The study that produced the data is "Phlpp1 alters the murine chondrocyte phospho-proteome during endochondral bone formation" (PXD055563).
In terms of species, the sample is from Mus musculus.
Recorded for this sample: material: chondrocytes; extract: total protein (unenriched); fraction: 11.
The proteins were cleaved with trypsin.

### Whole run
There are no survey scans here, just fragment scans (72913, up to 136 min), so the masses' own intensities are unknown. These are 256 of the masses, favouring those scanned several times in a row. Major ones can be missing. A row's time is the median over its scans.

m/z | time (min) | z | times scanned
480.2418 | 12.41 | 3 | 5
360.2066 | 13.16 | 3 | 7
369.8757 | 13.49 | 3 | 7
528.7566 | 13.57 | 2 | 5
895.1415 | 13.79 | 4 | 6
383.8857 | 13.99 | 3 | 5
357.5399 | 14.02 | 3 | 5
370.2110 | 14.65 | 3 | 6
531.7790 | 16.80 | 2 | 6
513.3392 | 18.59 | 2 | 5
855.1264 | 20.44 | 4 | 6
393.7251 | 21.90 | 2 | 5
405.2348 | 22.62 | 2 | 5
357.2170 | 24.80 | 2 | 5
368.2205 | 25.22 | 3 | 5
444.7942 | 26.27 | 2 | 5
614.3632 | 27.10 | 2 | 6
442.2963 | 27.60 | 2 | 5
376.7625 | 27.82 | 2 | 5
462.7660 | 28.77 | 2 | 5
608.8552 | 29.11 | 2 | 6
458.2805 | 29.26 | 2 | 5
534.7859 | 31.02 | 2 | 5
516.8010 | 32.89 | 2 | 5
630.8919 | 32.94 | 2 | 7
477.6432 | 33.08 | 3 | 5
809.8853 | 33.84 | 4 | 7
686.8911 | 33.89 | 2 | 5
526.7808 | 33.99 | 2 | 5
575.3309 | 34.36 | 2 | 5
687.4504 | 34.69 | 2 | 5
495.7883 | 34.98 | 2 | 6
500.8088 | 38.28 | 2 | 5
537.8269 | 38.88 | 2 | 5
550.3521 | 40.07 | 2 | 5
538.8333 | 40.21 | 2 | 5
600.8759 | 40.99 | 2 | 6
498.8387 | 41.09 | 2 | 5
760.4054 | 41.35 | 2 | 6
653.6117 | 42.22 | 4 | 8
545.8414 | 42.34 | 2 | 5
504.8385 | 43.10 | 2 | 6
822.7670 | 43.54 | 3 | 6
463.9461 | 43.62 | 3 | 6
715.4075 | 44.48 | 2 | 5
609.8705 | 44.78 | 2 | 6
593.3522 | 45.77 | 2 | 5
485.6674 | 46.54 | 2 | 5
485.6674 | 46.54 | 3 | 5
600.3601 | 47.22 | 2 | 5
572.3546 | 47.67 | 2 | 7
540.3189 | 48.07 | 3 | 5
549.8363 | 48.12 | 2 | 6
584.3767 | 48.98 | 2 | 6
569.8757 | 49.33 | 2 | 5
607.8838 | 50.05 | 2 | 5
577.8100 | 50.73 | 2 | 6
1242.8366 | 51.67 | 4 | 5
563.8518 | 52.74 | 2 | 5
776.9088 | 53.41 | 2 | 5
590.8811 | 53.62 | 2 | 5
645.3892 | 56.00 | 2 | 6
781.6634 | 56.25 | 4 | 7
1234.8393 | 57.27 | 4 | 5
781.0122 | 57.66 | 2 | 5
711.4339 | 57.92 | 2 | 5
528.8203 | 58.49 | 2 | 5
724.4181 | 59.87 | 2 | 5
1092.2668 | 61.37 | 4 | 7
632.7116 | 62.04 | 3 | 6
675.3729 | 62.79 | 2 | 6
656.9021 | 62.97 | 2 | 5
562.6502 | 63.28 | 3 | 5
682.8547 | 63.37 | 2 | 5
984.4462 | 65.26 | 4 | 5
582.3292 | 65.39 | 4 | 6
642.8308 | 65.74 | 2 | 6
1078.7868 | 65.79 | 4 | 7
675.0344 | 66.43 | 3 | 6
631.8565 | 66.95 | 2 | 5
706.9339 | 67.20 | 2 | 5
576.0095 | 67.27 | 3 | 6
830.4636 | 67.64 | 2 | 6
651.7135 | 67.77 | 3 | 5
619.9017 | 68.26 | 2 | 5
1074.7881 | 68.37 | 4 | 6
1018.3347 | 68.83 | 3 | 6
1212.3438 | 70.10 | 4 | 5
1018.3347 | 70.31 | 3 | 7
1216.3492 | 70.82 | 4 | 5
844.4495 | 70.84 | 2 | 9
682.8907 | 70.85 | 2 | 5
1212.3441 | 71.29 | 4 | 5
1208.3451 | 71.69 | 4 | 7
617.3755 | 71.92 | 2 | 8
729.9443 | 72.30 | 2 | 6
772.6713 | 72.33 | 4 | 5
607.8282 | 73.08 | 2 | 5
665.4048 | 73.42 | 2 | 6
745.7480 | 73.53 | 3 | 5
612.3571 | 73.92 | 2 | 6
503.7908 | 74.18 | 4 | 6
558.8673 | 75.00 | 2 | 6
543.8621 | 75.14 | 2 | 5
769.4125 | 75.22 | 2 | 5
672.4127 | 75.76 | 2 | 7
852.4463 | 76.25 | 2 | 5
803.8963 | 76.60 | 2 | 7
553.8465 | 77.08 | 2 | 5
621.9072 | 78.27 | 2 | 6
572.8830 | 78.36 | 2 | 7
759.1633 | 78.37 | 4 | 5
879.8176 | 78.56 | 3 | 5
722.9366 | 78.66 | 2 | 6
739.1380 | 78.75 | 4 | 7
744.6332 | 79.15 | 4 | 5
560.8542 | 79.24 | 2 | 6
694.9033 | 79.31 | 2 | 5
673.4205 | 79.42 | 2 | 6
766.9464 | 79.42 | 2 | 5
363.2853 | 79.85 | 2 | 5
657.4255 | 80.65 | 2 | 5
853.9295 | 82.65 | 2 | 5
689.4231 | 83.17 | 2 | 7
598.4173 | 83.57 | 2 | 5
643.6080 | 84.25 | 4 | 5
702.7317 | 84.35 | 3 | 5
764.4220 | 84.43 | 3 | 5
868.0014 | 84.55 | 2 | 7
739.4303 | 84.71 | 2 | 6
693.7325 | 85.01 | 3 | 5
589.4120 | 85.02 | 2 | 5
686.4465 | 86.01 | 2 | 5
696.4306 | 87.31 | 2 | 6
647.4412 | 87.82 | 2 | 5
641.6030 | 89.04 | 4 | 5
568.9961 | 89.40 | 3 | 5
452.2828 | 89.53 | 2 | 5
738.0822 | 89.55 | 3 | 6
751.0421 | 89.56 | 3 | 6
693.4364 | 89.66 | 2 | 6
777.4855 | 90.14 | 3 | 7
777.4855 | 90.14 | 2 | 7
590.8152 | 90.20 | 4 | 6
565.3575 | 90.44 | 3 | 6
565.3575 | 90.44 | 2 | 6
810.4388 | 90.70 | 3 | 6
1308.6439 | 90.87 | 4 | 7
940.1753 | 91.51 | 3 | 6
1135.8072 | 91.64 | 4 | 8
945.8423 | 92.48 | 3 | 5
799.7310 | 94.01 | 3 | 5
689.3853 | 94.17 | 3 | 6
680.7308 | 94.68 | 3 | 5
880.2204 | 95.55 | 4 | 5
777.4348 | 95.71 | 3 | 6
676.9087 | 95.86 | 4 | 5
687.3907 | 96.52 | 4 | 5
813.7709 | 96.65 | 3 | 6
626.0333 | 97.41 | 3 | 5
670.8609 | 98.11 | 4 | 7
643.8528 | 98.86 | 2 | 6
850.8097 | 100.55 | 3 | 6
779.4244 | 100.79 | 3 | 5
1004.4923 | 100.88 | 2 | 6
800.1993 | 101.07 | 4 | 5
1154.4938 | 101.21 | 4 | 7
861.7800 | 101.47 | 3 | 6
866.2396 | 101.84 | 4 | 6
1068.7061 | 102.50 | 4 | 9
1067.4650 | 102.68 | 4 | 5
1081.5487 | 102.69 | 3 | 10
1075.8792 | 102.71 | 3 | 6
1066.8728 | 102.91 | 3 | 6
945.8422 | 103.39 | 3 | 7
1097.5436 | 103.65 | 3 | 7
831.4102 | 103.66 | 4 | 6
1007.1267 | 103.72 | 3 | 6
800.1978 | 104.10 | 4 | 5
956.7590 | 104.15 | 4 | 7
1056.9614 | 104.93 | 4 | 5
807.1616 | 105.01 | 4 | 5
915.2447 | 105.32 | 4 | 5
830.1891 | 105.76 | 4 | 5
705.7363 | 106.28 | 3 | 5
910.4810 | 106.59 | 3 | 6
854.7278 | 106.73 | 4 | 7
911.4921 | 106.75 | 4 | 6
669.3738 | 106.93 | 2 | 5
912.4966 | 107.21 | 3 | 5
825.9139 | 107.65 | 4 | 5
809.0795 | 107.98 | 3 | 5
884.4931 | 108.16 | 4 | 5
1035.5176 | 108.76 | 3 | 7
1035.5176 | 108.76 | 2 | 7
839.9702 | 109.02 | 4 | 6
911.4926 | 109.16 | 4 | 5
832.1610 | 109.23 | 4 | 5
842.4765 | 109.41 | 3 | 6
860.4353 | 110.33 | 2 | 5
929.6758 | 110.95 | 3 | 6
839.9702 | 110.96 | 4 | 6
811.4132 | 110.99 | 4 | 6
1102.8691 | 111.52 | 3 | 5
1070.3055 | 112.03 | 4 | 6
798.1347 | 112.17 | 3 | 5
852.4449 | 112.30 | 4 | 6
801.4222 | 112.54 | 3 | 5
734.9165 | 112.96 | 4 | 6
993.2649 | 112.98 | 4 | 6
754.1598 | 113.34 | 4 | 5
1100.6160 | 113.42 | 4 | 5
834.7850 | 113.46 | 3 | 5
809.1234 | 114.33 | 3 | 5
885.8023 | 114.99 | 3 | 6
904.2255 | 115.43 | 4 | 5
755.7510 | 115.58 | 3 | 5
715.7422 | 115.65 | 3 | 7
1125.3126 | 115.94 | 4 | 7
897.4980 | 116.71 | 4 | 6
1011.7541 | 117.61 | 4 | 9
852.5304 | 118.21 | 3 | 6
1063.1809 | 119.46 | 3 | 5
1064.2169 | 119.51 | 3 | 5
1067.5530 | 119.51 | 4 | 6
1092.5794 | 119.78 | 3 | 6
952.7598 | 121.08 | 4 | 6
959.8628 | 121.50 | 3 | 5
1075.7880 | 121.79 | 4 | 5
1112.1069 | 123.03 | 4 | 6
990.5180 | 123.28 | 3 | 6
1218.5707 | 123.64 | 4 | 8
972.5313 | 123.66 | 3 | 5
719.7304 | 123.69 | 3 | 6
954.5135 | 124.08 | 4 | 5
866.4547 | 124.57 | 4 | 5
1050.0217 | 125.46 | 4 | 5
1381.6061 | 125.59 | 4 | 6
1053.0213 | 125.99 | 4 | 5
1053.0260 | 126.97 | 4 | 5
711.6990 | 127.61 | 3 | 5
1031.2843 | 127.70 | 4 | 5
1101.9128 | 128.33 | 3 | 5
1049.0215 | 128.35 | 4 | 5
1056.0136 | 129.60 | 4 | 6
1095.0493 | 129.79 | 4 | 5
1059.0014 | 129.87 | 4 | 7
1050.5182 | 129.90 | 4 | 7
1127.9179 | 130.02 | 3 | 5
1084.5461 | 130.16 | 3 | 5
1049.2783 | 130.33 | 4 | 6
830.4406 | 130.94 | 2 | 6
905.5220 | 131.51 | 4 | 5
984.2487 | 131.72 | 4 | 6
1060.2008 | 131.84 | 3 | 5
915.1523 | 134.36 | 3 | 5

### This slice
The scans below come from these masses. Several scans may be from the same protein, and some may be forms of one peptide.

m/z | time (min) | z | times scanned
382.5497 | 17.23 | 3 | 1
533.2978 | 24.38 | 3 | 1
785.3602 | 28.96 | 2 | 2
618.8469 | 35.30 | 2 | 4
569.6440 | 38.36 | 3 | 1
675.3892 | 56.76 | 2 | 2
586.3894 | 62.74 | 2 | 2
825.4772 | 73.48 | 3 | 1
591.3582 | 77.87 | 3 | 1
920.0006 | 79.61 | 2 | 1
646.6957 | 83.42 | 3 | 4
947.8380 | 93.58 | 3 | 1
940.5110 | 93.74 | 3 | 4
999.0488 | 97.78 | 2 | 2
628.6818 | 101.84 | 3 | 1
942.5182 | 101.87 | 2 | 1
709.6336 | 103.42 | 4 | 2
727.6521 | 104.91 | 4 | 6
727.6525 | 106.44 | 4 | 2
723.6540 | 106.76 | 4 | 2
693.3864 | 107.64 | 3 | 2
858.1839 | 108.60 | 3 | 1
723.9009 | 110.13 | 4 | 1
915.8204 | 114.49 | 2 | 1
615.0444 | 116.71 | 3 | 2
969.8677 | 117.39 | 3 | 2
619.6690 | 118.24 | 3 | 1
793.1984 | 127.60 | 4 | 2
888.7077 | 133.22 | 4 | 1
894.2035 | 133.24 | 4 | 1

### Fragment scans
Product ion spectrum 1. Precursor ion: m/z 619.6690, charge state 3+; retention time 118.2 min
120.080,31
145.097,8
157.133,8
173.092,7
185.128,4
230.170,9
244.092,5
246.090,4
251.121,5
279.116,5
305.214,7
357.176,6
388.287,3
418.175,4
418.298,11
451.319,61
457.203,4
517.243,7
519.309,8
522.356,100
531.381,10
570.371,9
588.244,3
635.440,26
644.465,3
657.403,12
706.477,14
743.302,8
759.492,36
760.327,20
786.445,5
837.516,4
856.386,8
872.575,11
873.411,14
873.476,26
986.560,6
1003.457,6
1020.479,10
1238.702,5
Peptide: TAMNVNEIFMAIAK[+304.2071] (almost certain)
Labelled peaks: 451.319 y1, 522.356 y2, 635.440 y3, 706.477 y4, 837.516 y5, 173.092 b2, 418.175 b4, 517.243 b5, 760.327 b7, 873.411 b8, 1020.479 b9, 743.302 b7-NH3, 856.386 b8-NH3, 1003.457 b9-NH3, 145.097 a2, 157.133 AI-CO internal, 185.128 AI internal, 244.092 NE internal, 246.090 MN internal, 251.121 FM-CO internal, 279.116 FM internal, 357.176 NEI internal, 457.203 NVNE internal, 120.080 imm(F), 305.214 intact tag

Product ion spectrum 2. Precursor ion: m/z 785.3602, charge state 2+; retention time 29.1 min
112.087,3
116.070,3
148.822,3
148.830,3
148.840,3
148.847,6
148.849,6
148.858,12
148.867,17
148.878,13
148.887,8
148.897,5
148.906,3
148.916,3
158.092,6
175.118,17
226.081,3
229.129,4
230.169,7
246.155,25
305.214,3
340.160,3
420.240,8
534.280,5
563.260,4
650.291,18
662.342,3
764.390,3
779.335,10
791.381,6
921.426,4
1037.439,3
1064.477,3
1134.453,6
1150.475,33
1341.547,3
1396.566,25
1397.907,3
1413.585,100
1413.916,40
Peptide: [+304.2071]-DNQEESGMEAR (almost certain)
Labelled peaks: 175.118 y1, 246.155 y2, 563.260 y5, 650.291 y6, 779.335 y7, 1150.475 y10, 420.240 b1, 534.280 b2, 662.342 b3, 791.381 b4, 1064.477 b7, 158.092 y1-NH3, 229.129 y2-NH3, 112.087 imm(R-NH3), 305.214 intact tag

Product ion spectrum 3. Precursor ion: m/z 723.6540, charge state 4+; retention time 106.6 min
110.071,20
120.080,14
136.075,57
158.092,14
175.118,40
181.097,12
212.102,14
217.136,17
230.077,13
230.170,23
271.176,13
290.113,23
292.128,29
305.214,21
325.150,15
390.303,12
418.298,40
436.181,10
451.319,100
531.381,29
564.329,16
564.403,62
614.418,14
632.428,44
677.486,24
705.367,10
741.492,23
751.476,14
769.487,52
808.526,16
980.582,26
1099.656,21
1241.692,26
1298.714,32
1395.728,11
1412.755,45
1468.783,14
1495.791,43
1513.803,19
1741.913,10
Peptide: [+304.2071]-IITHPNFNGNTLDNDIMLIK[+304.2071] (almost certain)
Labelled peaks: 451.319 y1, 564.403 y2, 677.486 y3, 808.526 y4, 418.298 b1, 531.381 b2, 632.428 b3, 769.487 b4, 980.582 b6, 564.329 b7^2, 1241.692 b8, 1298.714 b9, 1412.755 b10, 1513.803 b11, 1741.913 b13, 614.418 b3-H2O, 751.476 b4-H2O, 1395.728 b10-NH3, 1495.791 b11-H2O, 390.303 a1, 741.492 a4, 212.102 PN internal, 230.077 DN internal, 110.071 imm(H), 120.080 imm(F), 305.214 intact tag

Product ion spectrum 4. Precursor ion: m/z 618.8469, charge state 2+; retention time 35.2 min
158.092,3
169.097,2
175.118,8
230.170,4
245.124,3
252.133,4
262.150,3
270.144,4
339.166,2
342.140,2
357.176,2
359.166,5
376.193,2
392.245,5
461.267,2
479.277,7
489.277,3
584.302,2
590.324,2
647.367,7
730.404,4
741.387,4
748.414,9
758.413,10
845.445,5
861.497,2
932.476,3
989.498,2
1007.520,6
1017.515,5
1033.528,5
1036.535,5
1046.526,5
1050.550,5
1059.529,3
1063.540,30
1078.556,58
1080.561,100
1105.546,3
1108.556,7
Peptide: [+304.2071]-SSPATLNSR (almost certain)
Labelled peaks: 175.118 y1, 262.150 y2, 376.193 y3, 489.277 y4, 590.324 y5, 758.413 y7, 845.445 y8, 392.245 b1, 479.277 b2, 647.367 b4, 748.414 b5, 861.497 b6, 158.092 y1-NH3, 245.124 y2-NH3, 359.166 y3-NH3, 741.387 y7-NH3, 461.267 b2-H2O, 730.404 b5-H2O, 252.133 PAT-H2O internal, 270.144 PAT internal, 357.176 SPAT internal, 584.302 PATLNS internal

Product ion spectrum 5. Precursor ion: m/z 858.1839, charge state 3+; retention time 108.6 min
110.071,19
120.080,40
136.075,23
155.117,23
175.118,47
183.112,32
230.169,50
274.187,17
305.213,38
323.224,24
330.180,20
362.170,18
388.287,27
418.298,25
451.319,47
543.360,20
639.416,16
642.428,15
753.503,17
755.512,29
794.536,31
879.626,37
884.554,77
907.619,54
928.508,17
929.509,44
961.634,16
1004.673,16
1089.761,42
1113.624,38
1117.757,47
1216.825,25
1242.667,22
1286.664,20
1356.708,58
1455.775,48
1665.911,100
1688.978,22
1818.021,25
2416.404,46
Peptide: [+304.2071]-GK[+304.2071]LPIVNENDELVAIIAR (almost certain)
Labelled peaks: 175.118 y1, 543.360 y5, 642.428 y6, 755.512 y7, 884.554 y8, 1113.624 y10, 1242.667 y11, 1356.708 y12, 1455.775 y13, 1665.911 y15, 794.536 b2, 907.619 b3, 1004.673 b4, 1117.757 b5, 1216.825 b6, 1688.978 b10, 1818.021 b11, 879.626 a3, 1089.761 a5, 305.213 intact tag

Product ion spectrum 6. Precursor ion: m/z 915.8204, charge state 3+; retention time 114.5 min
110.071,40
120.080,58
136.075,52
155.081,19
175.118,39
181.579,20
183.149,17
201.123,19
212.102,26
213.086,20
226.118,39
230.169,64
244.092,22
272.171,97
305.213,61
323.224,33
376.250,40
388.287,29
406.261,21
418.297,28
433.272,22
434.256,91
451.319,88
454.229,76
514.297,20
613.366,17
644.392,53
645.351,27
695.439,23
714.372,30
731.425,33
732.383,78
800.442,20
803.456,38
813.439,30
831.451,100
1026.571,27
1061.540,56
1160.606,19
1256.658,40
Peptide: [+304.2071]-EPLSSQDVQTVTENWLVLEPR isolated at M+1 (almost certain)
Labelled peaks: 175.118 y1, 272.171 y2, 514.297 y4, 613.366 y5, 1026.571 y8, 1256.658 y10, 434.256 b1, 644.392 b3, 731.425 b4, 1061.540 b7, 1160.606 b8, 800.442 b5-H2O, 406.261 a1, 305.213 intact tag

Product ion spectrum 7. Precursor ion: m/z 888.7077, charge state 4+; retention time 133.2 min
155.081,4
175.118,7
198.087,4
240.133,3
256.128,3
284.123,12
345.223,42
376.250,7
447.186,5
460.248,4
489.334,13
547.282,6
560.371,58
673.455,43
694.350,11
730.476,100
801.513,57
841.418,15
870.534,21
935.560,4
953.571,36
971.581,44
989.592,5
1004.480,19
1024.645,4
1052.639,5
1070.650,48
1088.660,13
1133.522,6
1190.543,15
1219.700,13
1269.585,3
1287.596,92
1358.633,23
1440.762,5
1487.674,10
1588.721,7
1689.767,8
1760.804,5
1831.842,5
Peptide: [+304.2071]-ALALGASTVMMGSLLAATTEAPGEYFFSDGIR (almost certain)
Labelled peaks: 175.118 y1, 345.223 y3, 460.248 y4, 547.282 y5, 694.350 y6, 841.418 y7, 1004.480 y8, 1133.522 y9, 1190.543 y10, 1287.596 y11, 1358.633 y12, 1487.674 y13, 1588.721 y14, 1689.767 y15, 1760.804 y16, 1831.842 y17, 376.250 b1, 489.334 b2, 560.371 b3, 673.455 b4, 730.476 b5, 801.513 b6, 989.592 b8, 1088.660 b9, 1219.700 b10, 1269.585 y11-H2O, 870.534 b7-H2O, 971.581 b8-H2O, 1070.650 b9-H2O, 155.081 PG internal, 284.123 PGE internal, 447.186 PGEY internal

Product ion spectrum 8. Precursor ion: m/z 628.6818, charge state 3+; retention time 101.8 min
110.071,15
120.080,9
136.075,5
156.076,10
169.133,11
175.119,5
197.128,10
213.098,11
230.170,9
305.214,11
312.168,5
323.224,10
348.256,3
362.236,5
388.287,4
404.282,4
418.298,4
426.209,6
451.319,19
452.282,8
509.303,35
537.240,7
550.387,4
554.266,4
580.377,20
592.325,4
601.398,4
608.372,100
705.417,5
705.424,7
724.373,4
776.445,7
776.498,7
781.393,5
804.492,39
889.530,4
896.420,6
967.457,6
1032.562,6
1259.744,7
Peptide: [+304.2071]-FGVPVIADGGIQNVGH (almost certain)
Labelled peaks: 156.076 y1, 213.098 y2, 312.168 y3, 426.209 y4, 554.266 y5, 724.373 y7, 781.393 y8, 896.420 y9, 967.457 y10, 452.282 b1, 509.303 b2, 608.372 b3, 705.424 b4, 804.492 b5, 537.240 y5-NH3, 580.377 a3, 776.498 a5, 169.133 VP-CO internal, 197.128 VP internal, 110.071 imm(H), 120.080 imm(F), 305.214 intact tag

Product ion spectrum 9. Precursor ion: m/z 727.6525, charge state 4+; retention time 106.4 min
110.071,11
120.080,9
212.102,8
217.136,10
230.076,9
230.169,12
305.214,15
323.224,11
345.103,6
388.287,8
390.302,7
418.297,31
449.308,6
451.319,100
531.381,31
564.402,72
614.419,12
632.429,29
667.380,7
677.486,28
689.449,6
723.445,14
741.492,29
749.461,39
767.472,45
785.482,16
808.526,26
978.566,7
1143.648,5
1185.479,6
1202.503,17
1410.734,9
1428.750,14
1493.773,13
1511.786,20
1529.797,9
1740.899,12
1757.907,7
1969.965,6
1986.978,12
Compared with scan 3, this peptide measures about 15.99 Da heavier. The peaks in common include scan 3's b1, b2, b3, y1, y2, y3 and y4. Moved by the same mass: that scan's b4 to 785.482, b10 to 1428.750, b11 to 1529.797, b13 to 1757.907.
Peptide: [+304.2071]-IITH[+15.9949]PNFNGNTLDNDIMLIK[+304.2071] (highly likely)
Labelled peaks: 451.319 y1, 564.402 y2, 677.486 y3, 808.526 y4, 418.297 b1, 531.381 b2, 632.429 b3, 785.482 b4, 1143.648 b7, 1428.750 b10, 1529.797 b11, 1757.907 b13, 1986.978 b15, 614.419 b3-H2O, 767.472 b4-H2O, 978.566 b6-H2O, 1410.734 b10-H2O, 1511.786 b11-H2O, 1969.965 b15-NH3, 390.302 a1, 212.102 PN internal, 230.076 DN internal, 345.103 DND internal, 110.071 imm(H), 120.080 imm(F), 305.214 intact tag

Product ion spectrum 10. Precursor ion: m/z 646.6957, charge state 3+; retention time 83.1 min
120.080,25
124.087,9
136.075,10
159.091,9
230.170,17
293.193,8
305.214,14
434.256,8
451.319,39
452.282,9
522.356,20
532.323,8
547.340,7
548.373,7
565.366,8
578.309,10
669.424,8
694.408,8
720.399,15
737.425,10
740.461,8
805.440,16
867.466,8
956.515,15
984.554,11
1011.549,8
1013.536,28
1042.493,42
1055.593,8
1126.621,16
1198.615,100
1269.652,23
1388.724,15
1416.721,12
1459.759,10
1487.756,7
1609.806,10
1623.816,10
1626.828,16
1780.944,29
Peptide: [+304.2071]-RFEFQADAFAK[+304.2071] (almost certain)
Labelled peaks: 451.319 y1, 522.356 y2, 669.424 y3, 740.461 y4, 737.425 b3, 1198.615 b7, 1269.652 b8, 1416.721 b9, 1487.756 b10, 1459.759 y10-H2O, 720.399 b3-NH3, 867.466 b4-NH3, 1388.724 a9, 120.080 imm(F), 305.214 intact tag

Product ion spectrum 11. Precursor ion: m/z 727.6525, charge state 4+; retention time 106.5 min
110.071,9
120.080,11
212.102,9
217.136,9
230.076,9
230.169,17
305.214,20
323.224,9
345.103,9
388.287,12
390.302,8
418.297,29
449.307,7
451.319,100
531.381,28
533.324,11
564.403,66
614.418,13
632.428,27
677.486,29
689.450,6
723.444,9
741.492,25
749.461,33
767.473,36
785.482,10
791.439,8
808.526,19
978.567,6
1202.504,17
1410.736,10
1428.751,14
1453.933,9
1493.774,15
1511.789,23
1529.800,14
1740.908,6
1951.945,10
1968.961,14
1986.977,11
Same precursor as scan 9 and at about the same time. Recurring here: scan 9's b4, b10, b11, b15, y1, y2, y3 and y4.
Peptide: [+304.2071]-IITH[+15.9949]PNFNGNTLDNDIMLIK[+304.2071] (more likely than not)
Labelled peaks: 451.319 y1, 564.403 y2, 677.486 y3, 808.526 y4, 418.297 b1, 531.381 b2, 632.428 b3, 785.482 b4, 1428.751 b10, 1529.800 b11, 1986.977 b15, 614.418 b3-H2O, 767.473 b4-H2O, 978.567 b6-H2O, 1410.736 b10-H2O, 1511.789 b11-H2O, 1968.961 b15-H2O, 390.302 a1, 212.102 PN internal, 230.076 DN internal, 345.103 DND internal, 110.071 imm(H), 120.080 imm(F), 305.214 intact tag

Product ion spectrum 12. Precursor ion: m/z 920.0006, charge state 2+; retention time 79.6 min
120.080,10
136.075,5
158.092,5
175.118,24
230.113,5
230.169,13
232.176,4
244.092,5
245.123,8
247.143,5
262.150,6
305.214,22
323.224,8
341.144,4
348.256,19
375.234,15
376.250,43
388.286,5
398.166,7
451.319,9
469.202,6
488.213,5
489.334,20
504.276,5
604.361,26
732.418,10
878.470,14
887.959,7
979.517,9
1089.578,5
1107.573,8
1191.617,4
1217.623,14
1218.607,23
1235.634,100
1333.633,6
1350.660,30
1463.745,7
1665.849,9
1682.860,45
Peptide: [+304.2071]-AIN[+0.9840]QQTGAFVEISR (almost certain)
Labelled peaks: 175.118 y1, 262.150 y2, 375.234 y3, 504.276 y4, 878.470 y8, 979.517 y9, 1107.573 y10, 1235.634 y11, 1350.660 y12, 1463.745 y13, 376.250 b1, 489.334 b2, 604.361 b3, 732.418 b4, 1089.578 b8, 158.092 y1-NH3, 245.123 y2-NH3, 1217.623 y11-H2O, 1218.607 y11-NH3, 1333.633 y12-NH3, 348.256 a1, 230.113 QT internal, 244.092 N[+0.9840]Q internal, 247.143 FV internal, 120.080 imm(F), 305.214 intact tag

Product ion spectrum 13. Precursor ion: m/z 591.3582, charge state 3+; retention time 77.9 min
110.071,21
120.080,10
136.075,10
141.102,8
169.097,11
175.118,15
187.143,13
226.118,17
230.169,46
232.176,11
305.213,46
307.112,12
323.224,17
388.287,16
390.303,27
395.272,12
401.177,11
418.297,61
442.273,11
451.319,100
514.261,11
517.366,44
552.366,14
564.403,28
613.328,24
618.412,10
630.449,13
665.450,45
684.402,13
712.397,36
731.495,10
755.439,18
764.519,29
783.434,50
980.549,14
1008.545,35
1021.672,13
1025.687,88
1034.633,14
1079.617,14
Peptide: REDLVVAPAGVTLK[+304.2071] (almost certain)
Labelled peaks: 451.319 y1, 564.403 y2, 665.450 y3, 764.519 y4, 401.177 b3, 514.261 b4, 613.328 b5, 712.397 b6, 783.434 b7, 1008.545 b10, 684.402 a6, 755.439 a7, 980.549 a10, 226.118 PAG internal, 305.213 intact tag

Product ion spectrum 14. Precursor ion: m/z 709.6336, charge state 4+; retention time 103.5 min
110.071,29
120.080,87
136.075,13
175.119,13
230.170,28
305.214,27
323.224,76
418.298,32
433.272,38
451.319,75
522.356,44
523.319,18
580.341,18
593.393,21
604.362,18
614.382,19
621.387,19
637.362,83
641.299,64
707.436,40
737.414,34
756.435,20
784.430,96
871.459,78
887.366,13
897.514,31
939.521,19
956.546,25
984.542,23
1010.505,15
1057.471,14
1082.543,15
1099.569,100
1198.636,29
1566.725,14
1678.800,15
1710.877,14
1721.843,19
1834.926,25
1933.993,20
Peptide: [+304.2071]-LGEH[+15.9949]NIDVLEGNEQFINAAK[+304.2071] (more likely than not)
Labelled peaks: 451.319 y1, 522.356 y2, 593.393 y3, 707.436 y4, 418.298 b1, 604.362 b3, 871.459 b5, 984.542 b6, 1099.569 b7, 1198.636 b8, 1082.543 b7-NH3, 956.546 a6, 110.071 imm(H), 120.080 imm(F), 305.214 intact tag

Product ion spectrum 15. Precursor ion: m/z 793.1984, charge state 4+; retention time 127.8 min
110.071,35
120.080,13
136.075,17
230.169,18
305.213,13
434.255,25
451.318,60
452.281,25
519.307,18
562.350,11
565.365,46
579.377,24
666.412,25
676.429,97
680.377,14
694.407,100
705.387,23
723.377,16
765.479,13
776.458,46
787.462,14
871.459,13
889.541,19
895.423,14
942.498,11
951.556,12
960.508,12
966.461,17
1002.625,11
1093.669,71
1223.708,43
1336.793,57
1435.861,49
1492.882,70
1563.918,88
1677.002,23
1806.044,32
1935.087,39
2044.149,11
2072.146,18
Peptide: [+304.2071]-K[+304.2071]ELDELVGAIEEHFFQPQK[+304.2071] (highly likely)
Labelled peaks: 451.318 y1, 579.377 y2, 676.429 y3, 951.556 y5, 1223.708 b5, 1336.793 b6, 1435.861 b7, 1492.882 b8, 1563.918 b9, 1677.002 b10, 1806.044 b11, 1935.087 b12, 2072.146 b13, 562.350 y2-NH3, 787.462 y4-NH3, 2044.149 a13, 110.071 imm(H), 120.080 imm(F), 305.213 intact tag

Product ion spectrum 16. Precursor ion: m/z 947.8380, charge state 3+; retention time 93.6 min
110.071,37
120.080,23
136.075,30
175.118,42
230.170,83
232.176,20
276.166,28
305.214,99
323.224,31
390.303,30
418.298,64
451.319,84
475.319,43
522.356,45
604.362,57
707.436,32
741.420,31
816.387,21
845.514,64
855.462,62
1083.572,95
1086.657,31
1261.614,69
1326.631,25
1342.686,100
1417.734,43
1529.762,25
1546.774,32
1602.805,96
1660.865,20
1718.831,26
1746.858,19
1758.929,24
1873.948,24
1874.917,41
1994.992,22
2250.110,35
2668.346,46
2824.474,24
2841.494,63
Peptide: [+304.2071]-LGEHNIDVLEGNEQFINAAK[+304.2071] plus a sodium ion in place of a proton (+21.982 Da), site not determined (highly likely)
Labelled peaks: 451.319 y1, 522.356 y2, 707.436 y4, 1417.734 y10, 1546.774 y11, 1758.929 y13, 1873.948 y14, 418.298 b1, 475.319 b2, 604.362 b3, 741.420 b4, 855.462 b5, 1083.572 b7, 1746.858 b13, 1874.917 b14, 1529.762 y11-NH3, 390.303 a1, 2841.494 prec, 110.071 imm(H), 120.080 imm(F), 305.214 intact tag

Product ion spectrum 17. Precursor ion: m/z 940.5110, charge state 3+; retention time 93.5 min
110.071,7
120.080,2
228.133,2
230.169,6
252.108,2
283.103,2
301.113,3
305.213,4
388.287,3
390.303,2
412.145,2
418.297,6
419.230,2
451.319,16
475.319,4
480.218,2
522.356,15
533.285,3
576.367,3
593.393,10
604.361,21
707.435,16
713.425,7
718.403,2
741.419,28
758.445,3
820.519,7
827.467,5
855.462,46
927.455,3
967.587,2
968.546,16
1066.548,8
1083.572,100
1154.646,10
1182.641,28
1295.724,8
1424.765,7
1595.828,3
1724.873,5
Compared with scan 16, this peptide measures about 21.98 Da lighter. Shared peaks include that scan's b2, b3, b4, b5, b7, y1, y2 and y4. Moved by the same mass: scan 16's b13 to 1724.873.
Peptide: [+304.2071]-LGEHNIDVLEGNEQFINAAK[+304.2071] (almost certain)
Labelled peaks: 451.319 y1, 522.356 y2, 593.393 y3, 707.435 y4, 820.519 y5, 967.587 y6, 418.297 b1, 475.319 b2, 604.361 b3, 741.419 b4, 855.462 b5, 968.546 b6, 1083.572 b7, 1182.641 b8, 1295.724 b9, 1424.765 b10, 1595.828 b12, 1724.873 b13, 419.230 b5-H2O^2, 1066.548 b7-NH3, 533.285 b7-H2O^2, 390.303 a1, 576.367 a3, 713.425 a4, 827.467 a5, 1154.646 a8, 228.133 NI internal, 252.108 HN internal, 283.103 EGN-H2O internal, 301.113 EGN internal, 480.218 HNID internal, 110.071 imm(H), 120.080 imm(F), 305.213 intact tag

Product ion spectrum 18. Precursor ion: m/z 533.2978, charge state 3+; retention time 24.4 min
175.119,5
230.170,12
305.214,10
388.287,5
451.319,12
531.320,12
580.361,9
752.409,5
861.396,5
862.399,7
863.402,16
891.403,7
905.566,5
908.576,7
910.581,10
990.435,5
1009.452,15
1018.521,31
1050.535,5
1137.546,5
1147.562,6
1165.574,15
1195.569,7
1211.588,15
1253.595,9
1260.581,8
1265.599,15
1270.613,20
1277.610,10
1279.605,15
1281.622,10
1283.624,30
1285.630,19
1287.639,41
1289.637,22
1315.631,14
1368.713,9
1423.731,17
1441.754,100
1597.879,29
Peptide: [+304.2071]-SRPNSGDEK[+304.2071] (highly likely)
Labelled peaks: 451.319 y1, 580.361 y2, 752.409 y4, 1050.535 y7, 1018.521 b7, 1147.562 b8, 531.320 b2-NH3, 1597.879 prec, 305.214 intact tag

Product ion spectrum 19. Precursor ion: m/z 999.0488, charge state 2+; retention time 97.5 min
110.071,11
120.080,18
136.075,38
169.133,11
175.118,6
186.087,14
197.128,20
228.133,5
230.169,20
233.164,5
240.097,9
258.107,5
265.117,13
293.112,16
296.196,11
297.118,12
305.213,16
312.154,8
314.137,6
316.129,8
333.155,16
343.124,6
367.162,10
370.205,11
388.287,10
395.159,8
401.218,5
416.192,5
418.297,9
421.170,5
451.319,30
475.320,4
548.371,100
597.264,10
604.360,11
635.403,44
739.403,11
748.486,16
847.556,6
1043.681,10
Peptide: YEQGFITDPVVLSPK[+304.2071] (almost certain)
Labelled peaks: 451.319 y1, 548.371 y2, 635.403 y3, 748.486 y4, 847.556 y5, 1043.681 y7, 293.112 b2, 421.170 b3, 265.117 a2, 169.133 PV-CO internal, 186.087 QG internal, 197.128 PV internal, 240.097 EQ-H2O internal, 258.107 EQ internal, 296.196 PVV internal, 312.154 DPV internal, 333.155 QGF internal, 120.080 imm(F), 136.075 imm(Y), 305.213 intact tag

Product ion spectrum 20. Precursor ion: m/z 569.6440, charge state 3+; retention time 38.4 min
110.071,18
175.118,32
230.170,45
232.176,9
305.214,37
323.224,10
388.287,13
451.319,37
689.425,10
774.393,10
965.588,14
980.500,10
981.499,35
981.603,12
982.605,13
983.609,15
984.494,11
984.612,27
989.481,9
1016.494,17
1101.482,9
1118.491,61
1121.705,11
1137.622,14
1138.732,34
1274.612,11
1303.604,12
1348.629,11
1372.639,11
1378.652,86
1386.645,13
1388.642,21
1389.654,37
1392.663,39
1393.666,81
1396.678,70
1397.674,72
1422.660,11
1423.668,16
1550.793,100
Peptide: not identified

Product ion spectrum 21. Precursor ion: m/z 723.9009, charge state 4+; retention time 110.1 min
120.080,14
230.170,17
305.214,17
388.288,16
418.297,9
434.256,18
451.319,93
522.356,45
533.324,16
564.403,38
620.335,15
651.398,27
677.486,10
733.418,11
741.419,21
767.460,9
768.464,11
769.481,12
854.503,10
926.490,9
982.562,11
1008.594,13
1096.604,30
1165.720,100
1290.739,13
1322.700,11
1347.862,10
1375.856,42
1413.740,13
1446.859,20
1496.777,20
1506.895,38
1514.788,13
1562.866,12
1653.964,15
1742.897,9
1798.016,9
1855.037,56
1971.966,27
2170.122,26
Compared with scan 3, the neutral mass is about 0.99 Da heavier. Recurring here: scan 3's b1, b4, y1, y2 and y3. Moved by the same mass: scan 3's b10 to 1413.740, b11 to 1514.788, b13 to 1742.897.
Peptide: [+304.2071]-IITHPNFN[+0.9840]GNTLDNDIMLIK[+304.2071] (about even) or [+304.2071]-IITHPNFNGN[+0.9840]TLDNDIMLIK[+304.2071] (less likely) or [+304.2071]-IITHPN[+0.9840]FNGNTLDNDIMLIK[+304.2071] (less likely)
Labelled peaks (best match): 451.319 y1, 564.403 y2, 677.486 y3, 418.297 b1, 769.481 b4, 1413.740 b10, 1514.788 b11, 1742.897 b13, 1971.966 b15, 1496.777 b11-H2O, 120.080 imm(F), 305.214 intact tag

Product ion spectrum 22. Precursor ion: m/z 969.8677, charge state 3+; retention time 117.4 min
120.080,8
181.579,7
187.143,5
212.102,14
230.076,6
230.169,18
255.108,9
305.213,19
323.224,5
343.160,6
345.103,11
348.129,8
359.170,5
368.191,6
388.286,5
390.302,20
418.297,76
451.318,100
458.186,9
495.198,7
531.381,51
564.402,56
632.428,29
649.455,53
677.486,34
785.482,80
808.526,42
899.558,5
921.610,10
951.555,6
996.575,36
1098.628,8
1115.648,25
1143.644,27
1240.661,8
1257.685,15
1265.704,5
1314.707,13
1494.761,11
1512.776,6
The same neutral mass as scan 9, at another charge, but 11 min later. Shared peaks include that scan's b2, b3, b4, b7, y1, y2, y3 and y4.
Peptide: [+304.2071]-IITH[+15.9949]PNFNGNTLDNDIMLIK[+304.2071] (highly likely)
Labelled peaks: 451.318 y1, 564.402 y2, 677.486 y3, 808.526 y4, 921.610 y5, 1265.704 y8, 418.297 b1, 531.381 b2, 632.428 b3, 785.482 b4, 996.575 b6, 1143.644 b7, 1257.685 b8, 1314.707 b9, 1240.661 b8-NH3, 1512.776 b11-NH3, 390.302 a1, 1115.648 a7, 212.102 PN internal, 230.076 DN internal, 255.108 TH[+15.9949] internal, 343.160 LDN internal, 345.103 DND internal, 359.170 PNF internal, 368.191 ITH[+15.9949] internal, 458.186 LDND internal, 120.080 imm(F), 305.213 intact tag

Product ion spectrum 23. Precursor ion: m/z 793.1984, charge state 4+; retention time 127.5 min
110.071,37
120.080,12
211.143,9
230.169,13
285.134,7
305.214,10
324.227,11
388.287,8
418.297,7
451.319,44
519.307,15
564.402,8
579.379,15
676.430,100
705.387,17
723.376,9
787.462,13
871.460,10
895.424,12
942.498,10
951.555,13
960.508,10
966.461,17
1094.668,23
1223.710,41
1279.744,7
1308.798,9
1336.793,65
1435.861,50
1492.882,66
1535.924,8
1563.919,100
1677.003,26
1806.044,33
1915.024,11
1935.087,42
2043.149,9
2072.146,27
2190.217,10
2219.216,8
The same precursor as scan 15 and at about the same time. The peaks in common include scan 15's b10, b11, b12, b13, y1, y2, y3 and y5.
Peptide: [+304.2071]-K[+304.2071]ELDELVGAIEEHFFQPQK[+304.2071] (almost certain)
Labelled peaks: 451.319 y1, 579.379 y2, 676.430 y3, 951.555 y5, 1094.668 b4, 1223.710 b5, 1336.793 b6, 1435.861 b7, 1492.882 b8, 1563.919 b9, 1677.003 b10, 1806.044 b11, 1935.087 b12, 2072.146 b13, 2219.216 b14, 787.462 y4-NH3, 1308.798 a6, 1535.924 a9, 285.134 HF internal, 110.071 imm(H), 120.080 imm(F), 305.214 intact tag

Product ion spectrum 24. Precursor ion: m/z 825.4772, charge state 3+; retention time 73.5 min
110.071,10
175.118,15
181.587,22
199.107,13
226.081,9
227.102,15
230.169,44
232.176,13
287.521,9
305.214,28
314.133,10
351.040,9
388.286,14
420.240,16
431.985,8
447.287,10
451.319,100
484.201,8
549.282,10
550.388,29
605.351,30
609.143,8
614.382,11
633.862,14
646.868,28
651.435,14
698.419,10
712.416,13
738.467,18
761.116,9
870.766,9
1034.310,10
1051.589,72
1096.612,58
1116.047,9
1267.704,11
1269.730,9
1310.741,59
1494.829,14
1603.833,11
Peptide: [+304.2071]-DEK[+304.2071]DLTIPESSTVK[+304.2071] (almost certain)
Labelled peaks: 451.319 y1, 550.388 y2, 651.435 y3, 738.467 y4, 1051.589 y7, 420.240 b1, 549.282 b2, 1096.612 b4, 605.351 b5^2, 1310.741 b6, 712.416 b7^2, 646.868 b6-H2O^2, 199.107 PE-CO internal, 227.102 PE internal, 314.133 PES internal, 305.214 intact tag

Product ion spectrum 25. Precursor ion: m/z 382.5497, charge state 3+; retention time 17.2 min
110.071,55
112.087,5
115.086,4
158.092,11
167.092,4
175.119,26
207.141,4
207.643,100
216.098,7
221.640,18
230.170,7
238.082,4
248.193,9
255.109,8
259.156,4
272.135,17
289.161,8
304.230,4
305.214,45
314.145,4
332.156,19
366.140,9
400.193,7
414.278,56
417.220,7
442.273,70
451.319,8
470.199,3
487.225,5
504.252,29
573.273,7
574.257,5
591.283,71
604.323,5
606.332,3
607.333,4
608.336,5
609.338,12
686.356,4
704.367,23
Peptide: [+304.2071]-HLSSQNR (almost certain)
Labelled peaks: 175.119 y1, 289.161 y2, 417.220 y3, 504.252 y4, 591.283 y5, 704.367 y6, 442.273 b1, 221.640 b1^2, 158.092 y1-NH3, 272.135 y2-NH3, 400.193 y3-NH3, 487.225 y4-NH3, 573.273 y5-H2O, 574.257 y5-NH3, 686.356 y6-H2O, 414.278 a1, 216.098 SQ internal, 110.071 imm(H), 112.087 imm(R-NH3), 305.214 intact tag

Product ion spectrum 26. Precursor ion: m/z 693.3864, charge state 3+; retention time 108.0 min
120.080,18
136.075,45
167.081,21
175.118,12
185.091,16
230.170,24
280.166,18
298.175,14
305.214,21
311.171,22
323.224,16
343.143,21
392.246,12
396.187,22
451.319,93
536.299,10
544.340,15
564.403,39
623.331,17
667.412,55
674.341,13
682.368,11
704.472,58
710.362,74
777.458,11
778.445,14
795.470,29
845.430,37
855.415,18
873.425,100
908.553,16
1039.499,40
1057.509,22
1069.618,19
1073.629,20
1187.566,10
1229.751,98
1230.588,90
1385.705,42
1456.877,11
Peptide: [+304.2071]-SSGSSYPSLLQCLK[+304.2071] (almost certain)
Labelled peaks: 451.319 y1, 564.403 y2, 667.412 y3, 795.470 y4, 908.553 y5, 392.246 b1, 536.299 b3, 623.331 b4, 710.362 b5, 873.425 b6, 1057.509 b8, 777.458 y4-H2O, 778.445 y4-NH3, 855.415 b6-H2O, 1039.499 b8-H2O, 682.368 a5, 845.430 a6, 167.081 PS-H2O internal, 185.091 PS internal, 280.166 PSL-H2O internal, 298.175 PSL internal, 136.075 imm(Y), 305.214 intact tag

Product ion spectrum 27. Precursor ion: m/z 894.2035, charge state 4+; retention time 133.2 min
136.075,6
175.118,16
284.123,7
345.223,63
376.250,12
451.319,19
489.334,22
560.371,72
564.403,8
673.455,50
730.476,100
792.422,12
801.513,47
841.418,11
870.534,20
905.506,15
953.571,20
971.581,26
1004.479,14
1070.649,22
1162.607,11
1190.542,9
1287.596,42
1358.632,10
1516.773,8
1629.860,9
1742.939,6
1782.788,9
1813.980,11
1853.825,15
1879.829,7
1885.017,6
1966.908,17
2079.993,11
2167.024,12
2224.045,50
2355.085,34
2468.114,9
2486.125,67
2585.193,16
Against scan 7, this peptide measures about 21.98 Da heavier. Shared peaks include scan 7's b6, y1, y3, y7, y8, y10, y11 and y12. Moved by the same mass: scan 7's y16 to 1782.788, y17 to 1853.825.
Peptide: [+304.2071]-ALALGASTVMMGSLLAATTEAPGEYFFSDGIR and a sodium ion in place of a proton (+21.982 Da), position not fixed by the fragments (highly likely)
Labelled peaks: 175.118 y1, 345.223 y3, 841.418 y7, 1004.479 y8, 1190.542 y10, 1287.596 y11, 1358.632 y12, 1782.788 y16, 1853.825 y17, 1966.908 y18, 2079.993 y19, 2167.024 y20, 2224.045 y21, 2355.085 y22, 2486.125 y23, 2585.193 y24, 376.250 b1, 489.334 b2, 560.371 b3, 673.455 b4, 730.476 b5, 801.513 b6, 2468.114 y23-H2O, 870.534 b7-H2O, 971.581 b8-H2O, 1070.649 b9-H2O, 284.123 PGE internal, 136.075 imm(Y)

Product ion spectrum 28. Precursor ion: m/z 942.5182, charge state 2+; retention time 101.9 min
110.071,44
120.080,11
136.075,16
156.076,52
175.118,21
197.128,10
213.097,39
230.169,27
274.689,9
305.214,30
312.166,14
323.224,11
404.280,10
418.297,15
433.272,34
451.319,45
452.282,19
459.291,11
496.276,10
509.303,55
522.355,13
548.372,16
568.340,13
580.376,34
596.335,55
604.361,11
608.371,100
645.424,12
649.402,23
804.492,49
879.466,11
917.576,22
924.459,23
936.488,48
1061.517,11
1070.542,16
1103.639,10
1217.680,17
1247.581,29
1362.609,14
Same neutral mass as scan 8, in a different charge state and at about the same time. Recurring here: scan 8's b1, b2, b3, b5, y1, y2 and y3.
Peptide: [+304.2071]-FGVPVIADGGIQNVGH (almost certain)
Labelled peaks: 156.076 y1, 213.097 y2, 312.166 y3, 452.282 b1, 509.303 b2, 608.371 b3, 804.492 b5, 917.576 b6, 1103.639 b8, 1217.680 b10, 580.376 a3, 197.128 VP internal, 496.276 PVIAD internal, 110.071 imm(H), 120.080 imm(F), 305.214 intact tag

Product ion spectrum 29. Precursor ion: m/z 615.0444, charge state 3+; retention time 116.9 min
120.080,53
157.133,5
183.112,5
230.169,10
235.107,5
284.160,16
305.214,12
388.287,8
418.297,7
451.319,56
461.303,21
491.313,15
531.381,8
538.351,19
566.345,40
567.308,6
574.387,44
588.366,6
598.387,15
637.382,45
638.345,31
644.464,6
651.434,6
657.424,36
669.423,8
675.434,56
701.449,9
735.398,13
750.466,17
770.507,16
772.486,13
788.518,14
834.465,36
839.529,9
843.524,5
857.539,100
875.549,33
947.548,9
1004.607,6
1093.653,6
Peptide: [+304.2071]-GVLTLSFALADK[+304.2071] (almost certain)
Labelled peaks: 451.319 y1, 566.345 y2, 637.382 y3, 750.466 y4, 461.303 b2, 574.387 b3, 675.434 b4, 788.518 b5, 875.549 b6, 1093.653 b8, 657.424 b4-H2O, 770.507 b5-H2O, 857.539 b6-H2O, 1004.607 b7-H2O, 235.107 SF internal, 120.080 imm(F), 305.214 intact tag
Likely also present: [+304.2071]-DFAPVIVEAFK[+304.2071] (3+), giving 567.308 b2, 598.387 y2, 638.345 b3, 669.423 y3, 735.398 b4, 834.465 b5, 947.548 b6

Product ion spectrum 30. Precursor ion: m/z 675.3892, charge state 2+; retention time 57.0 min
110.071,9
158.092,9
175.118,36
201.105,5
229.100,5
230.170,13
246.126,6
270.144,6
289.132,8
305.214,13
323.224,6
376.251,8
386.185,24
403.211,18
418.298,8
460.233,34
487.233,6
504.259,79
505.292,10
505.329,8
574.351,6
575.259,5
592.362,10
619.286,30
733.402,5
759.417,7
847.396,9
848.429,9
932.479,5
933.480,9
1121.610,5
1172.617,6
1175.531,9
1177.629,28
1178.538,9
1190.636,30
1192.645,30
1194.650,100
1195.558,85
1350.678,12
Compared with scan 4, this peptide measures about 113.08 Da heavier. Recurring here: that scan's y1. Moved by the same mass: scan 4's b1 to 505.329 (b2 here), b2 to 592.362 (b3 here).
Peptide: [+304.2071]-LSSPATLNSR (highly likely)
Labelled peaks: 175.118 y1, 932.479 y9, 418.298 b1, 505.329 b2, 592.362 b3, 158.092 y1-NH3, 574.351 b3-H2O, 305.214 intact tag
Likely also present: [+304.2071]-AELDDTPMR (2+), giving 403.211 y3, 504.259 y4, 505.292 b2, 619.286 y5, 733.402 b4, 847.396 y7, 848.429 b5

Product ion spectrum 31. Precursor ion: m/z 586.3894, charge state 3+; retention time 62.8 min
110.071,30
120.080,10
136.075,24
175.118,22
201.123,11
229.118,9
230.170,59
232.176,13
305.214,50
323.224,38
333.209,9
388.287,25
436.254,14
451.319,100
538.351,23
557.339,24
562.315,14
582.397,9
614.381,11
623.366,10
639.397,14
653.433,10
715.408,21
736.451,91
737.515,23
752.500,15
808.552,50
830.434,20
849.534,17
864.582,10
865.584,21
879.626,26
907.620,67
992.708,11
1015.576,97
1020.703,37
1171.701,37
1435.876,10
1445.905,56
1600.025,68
Peptide: [+304.2071]-K[+304.2071]AVLPTSK[+304.2071] isolated at M+1 (almost certain)
Labelled peaks: 451.319 y1, 538.351 y2, 639.397 y3, 736.451 y4, 849.534 y5, 737.515 b1, 808.552 b2, 907.620 b3, 1020.703 b4, 879.626 a3, 992.708 a4, 305.214 intact tag

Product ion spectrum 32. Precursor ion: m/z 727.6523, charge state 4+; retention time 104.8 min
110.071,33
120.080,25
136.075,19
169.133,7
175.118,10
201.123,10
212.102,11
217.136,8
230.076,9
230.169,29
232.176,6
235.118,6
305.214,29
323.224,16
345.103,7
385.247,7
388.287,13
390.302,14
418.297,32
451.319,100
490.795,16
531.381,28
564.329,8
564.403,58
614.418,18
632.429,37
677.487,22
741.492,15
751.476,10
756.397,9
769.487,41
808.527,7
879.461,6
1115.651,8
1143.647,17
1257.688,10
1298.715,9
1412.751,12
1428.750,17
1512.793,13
Same precursor as scan 9, but 2 min earlier. A modification may sit on another residue here, which would move the fragments between the two sites. Shared peaks include scan 9's b1, b2, b3, y1, y2 and y3.
Peptide: [+304.2071]-IITHPNFNGNTLDNDIM[+15.9949]LIK[+304.2071] (almost certain)
Labelled peaks: 451.319 y1, 564.403 y2, 677.487 y3, 418.297 b1, 531.381 b2, 632.429 b3, 769.487 b4, 385.247 b4^2, 490.795 b6^2, 564.329 b7^2, 1298.715 b9, 1412.751 b10, 614.418 b3-H2O, 751.476 b4-H2O, 390.302 a1, 741.492 a4, 212.102 PN internal, 230.076 DN internal, 235.118 HP internal, 345.103 DND internal, 110.071 imm(H), 120.080 imm(F), 305.214 intact tag

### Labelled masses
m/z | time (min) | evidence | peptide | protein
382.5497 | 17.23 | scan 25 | [+304.2071]-HLSSQNR | Impdh2
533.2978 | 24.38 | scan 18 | [+304.2071]-SRPNSGDEK[+304.2071] | Glyr1
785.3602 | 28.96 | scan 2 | [+304.2071]-DNQEESGMEAR | Zmpste24
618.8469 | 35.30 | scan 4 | [+304.2071]-SSPATLNSR | Trypsin (P00761) of Sus scrofa, a contaminant
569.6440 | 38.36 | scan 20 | no label | -
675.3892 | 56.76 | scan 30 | [+304.2071]-LSSPATLNSR | Trypsin (P00761) of Sus scrofa, a contaminant
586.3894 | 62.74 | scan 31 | [+304.2071]-K[+304.2071]AVLPTSK[+304.2071] isolated at M+1 | Pgm2
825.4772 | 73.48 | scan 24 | [+304.2071]-DEK[+304.2071]DLTIPESSTVK[+304.2071] | Glyr1
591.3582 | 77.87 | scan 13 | REDLVVAPAGVTLK[+304.2071] | Impdh2
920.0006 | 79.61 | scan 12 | [+304.2071]-AIN[+0.9840]QQTGAFVEISR | Khsrp
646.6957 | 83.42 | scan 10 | [+304.2071]-RFEFQADAFAK[+304.2071] | Zmpste24
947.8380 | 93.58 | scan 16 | [+304.2071]-LGEHNIDVLEGNEQFINAAK[+304.2071] with a sodium ion in place of a proton (+21.982 Da) (unlocalised) | Trypsin (P00761) of Sus scrofa, a contaminant
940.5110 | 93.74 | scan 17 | [+304.2071]-LGEHNIDVLEGNEQFINAAK[+304.2071] | Trypsin (P00761) of Sus scrofa, a contaminant
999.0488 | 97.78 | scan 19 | YEQGFITDPVVLSPK[+304.2071] | Impdh2
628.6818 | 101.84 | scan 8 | [+304.2071]-FGVPVIADGGIQNVGH | Impdh2
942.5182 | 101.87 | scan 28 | [+304.2071]-FGVPVIADGGIQNVGH | Impdh2
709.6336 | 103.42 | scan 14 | [+304.2071]-LGEH[+15.9949]NIDVLEGNEQFINAAK[+304.2071] (uncertain) | Trypsin (P00761) of Sus scrofa, a contaminant, if the peptide is right
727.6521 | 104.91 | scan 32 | [+304.2071]-IITHPNFNGNTLDNDIM[+15.9949]LIK[+304.2071] | Trypsin (P00761) of Sus scrofa, a contaminant
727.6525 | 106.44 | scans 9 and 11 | [+304.2071]-IITH[+15.9949]PNFNGNTLDNDIMLIK[+304.2071] | Trypsin (P00761) of Sus scrofa, a contaminant
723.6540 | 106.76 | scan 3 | [+304.2071]-IITHPNFNGNTLDNDIMLIK[+304.2071] | Trypsin (P00761) of Sus scrofa, a contaminant
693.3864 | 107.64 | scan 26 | [+304.2071]-SSGSSYPSLLQCLK[+304.2071] | Trypsin (P00761) of Sus scrofa, a contaminant
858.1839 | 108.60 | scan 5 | [+304.2071]-GK[+304.2071]LPIVNENDELVAIIAR | Impdh2
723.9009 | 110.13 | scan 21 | [+304.2071]-IITHPNFN[+0.9840]GNTLDNDIMLIK[+304.2071] (site uncertain) | Trypsin (P00761) of Sus scrofa, a contaminant
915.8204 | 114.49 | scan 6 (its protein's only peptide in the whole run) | [+304.2071]-EPLSSQDVQTVTENWLVLEPR isolated at M+1 | Cc2d1b (rests on one peptide)
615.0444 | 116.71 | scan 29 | [+304.2071]-GVLTLSFALADK[+304.2071] | Pgm2
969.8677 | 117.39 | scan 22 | [+304.2071]-IITH[+15.9949]PNFNGNTLDNDIMLIK[+304.2071] | Trypsin (P00761) of Sus scrofa, a contaminant
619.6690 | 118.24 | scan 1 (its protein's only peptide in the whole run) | TAMNVNEIFMAIAK[+304.2071] | Rab5c (rests on one peptide)
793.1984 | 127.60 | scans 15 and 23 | [+304.2071]-K[+304.2071]ELDELVGAIEEHFFQPQK[+304.2071] | Pgm2
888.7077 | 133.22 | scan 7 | [+304.2071]-ALALGASTVMMGSLLAATTEAPGEYFFSDGIR | Impdh2
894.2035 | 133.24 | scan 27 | [+304.2071]-ALALGASTVMMGSLLAATTEAPGEYFFSDGIR, carrying a sodium ion in place of a proton (+21.982 Da) at an undetermined site | Impdh2

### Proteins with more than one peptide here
- Scans 2 and 10: 2 peptides of CAAX prenyl protease 1 homolog (Zmpste24, Q80W54). These scans cover residues 293-303 and 413-423 of its 475 residues.
- Scans 3, 4, 9, 16, 17, 21, 22, 26, 30 and 32: 5 peptides of Trypsin (P00761, Sus scrofa), a common contaminant. These scans cover residues 58-107 and 134-147 of its 231 residues. Scans 11 and 14 may belong here too.
- Scans 5, 7, 8, 13, 19, 25, 27 and 28: 6 peptides of Inosine-5'-monophosphate dehydrogenase 2 (Impdh2, P24547). These scans cover residues 110-124, 182-195, 207-224, 357-372, 376-407 and 423-429 of its 514 residues.
- Scans 15, 23, 29 and 31: 3 peptides of Phosphopentomutase (Pgm2, Q7TSV4). These scans cover residues 309-320, 541-548 and 594-612 of its 620 residues.
- Scans 18 and 24: 2 peptides of Cytokine-like nuclear factor N-PAC (Glyr1, Q922P9). These scans cover residues 118-126 and 176-189 of its 546 residues.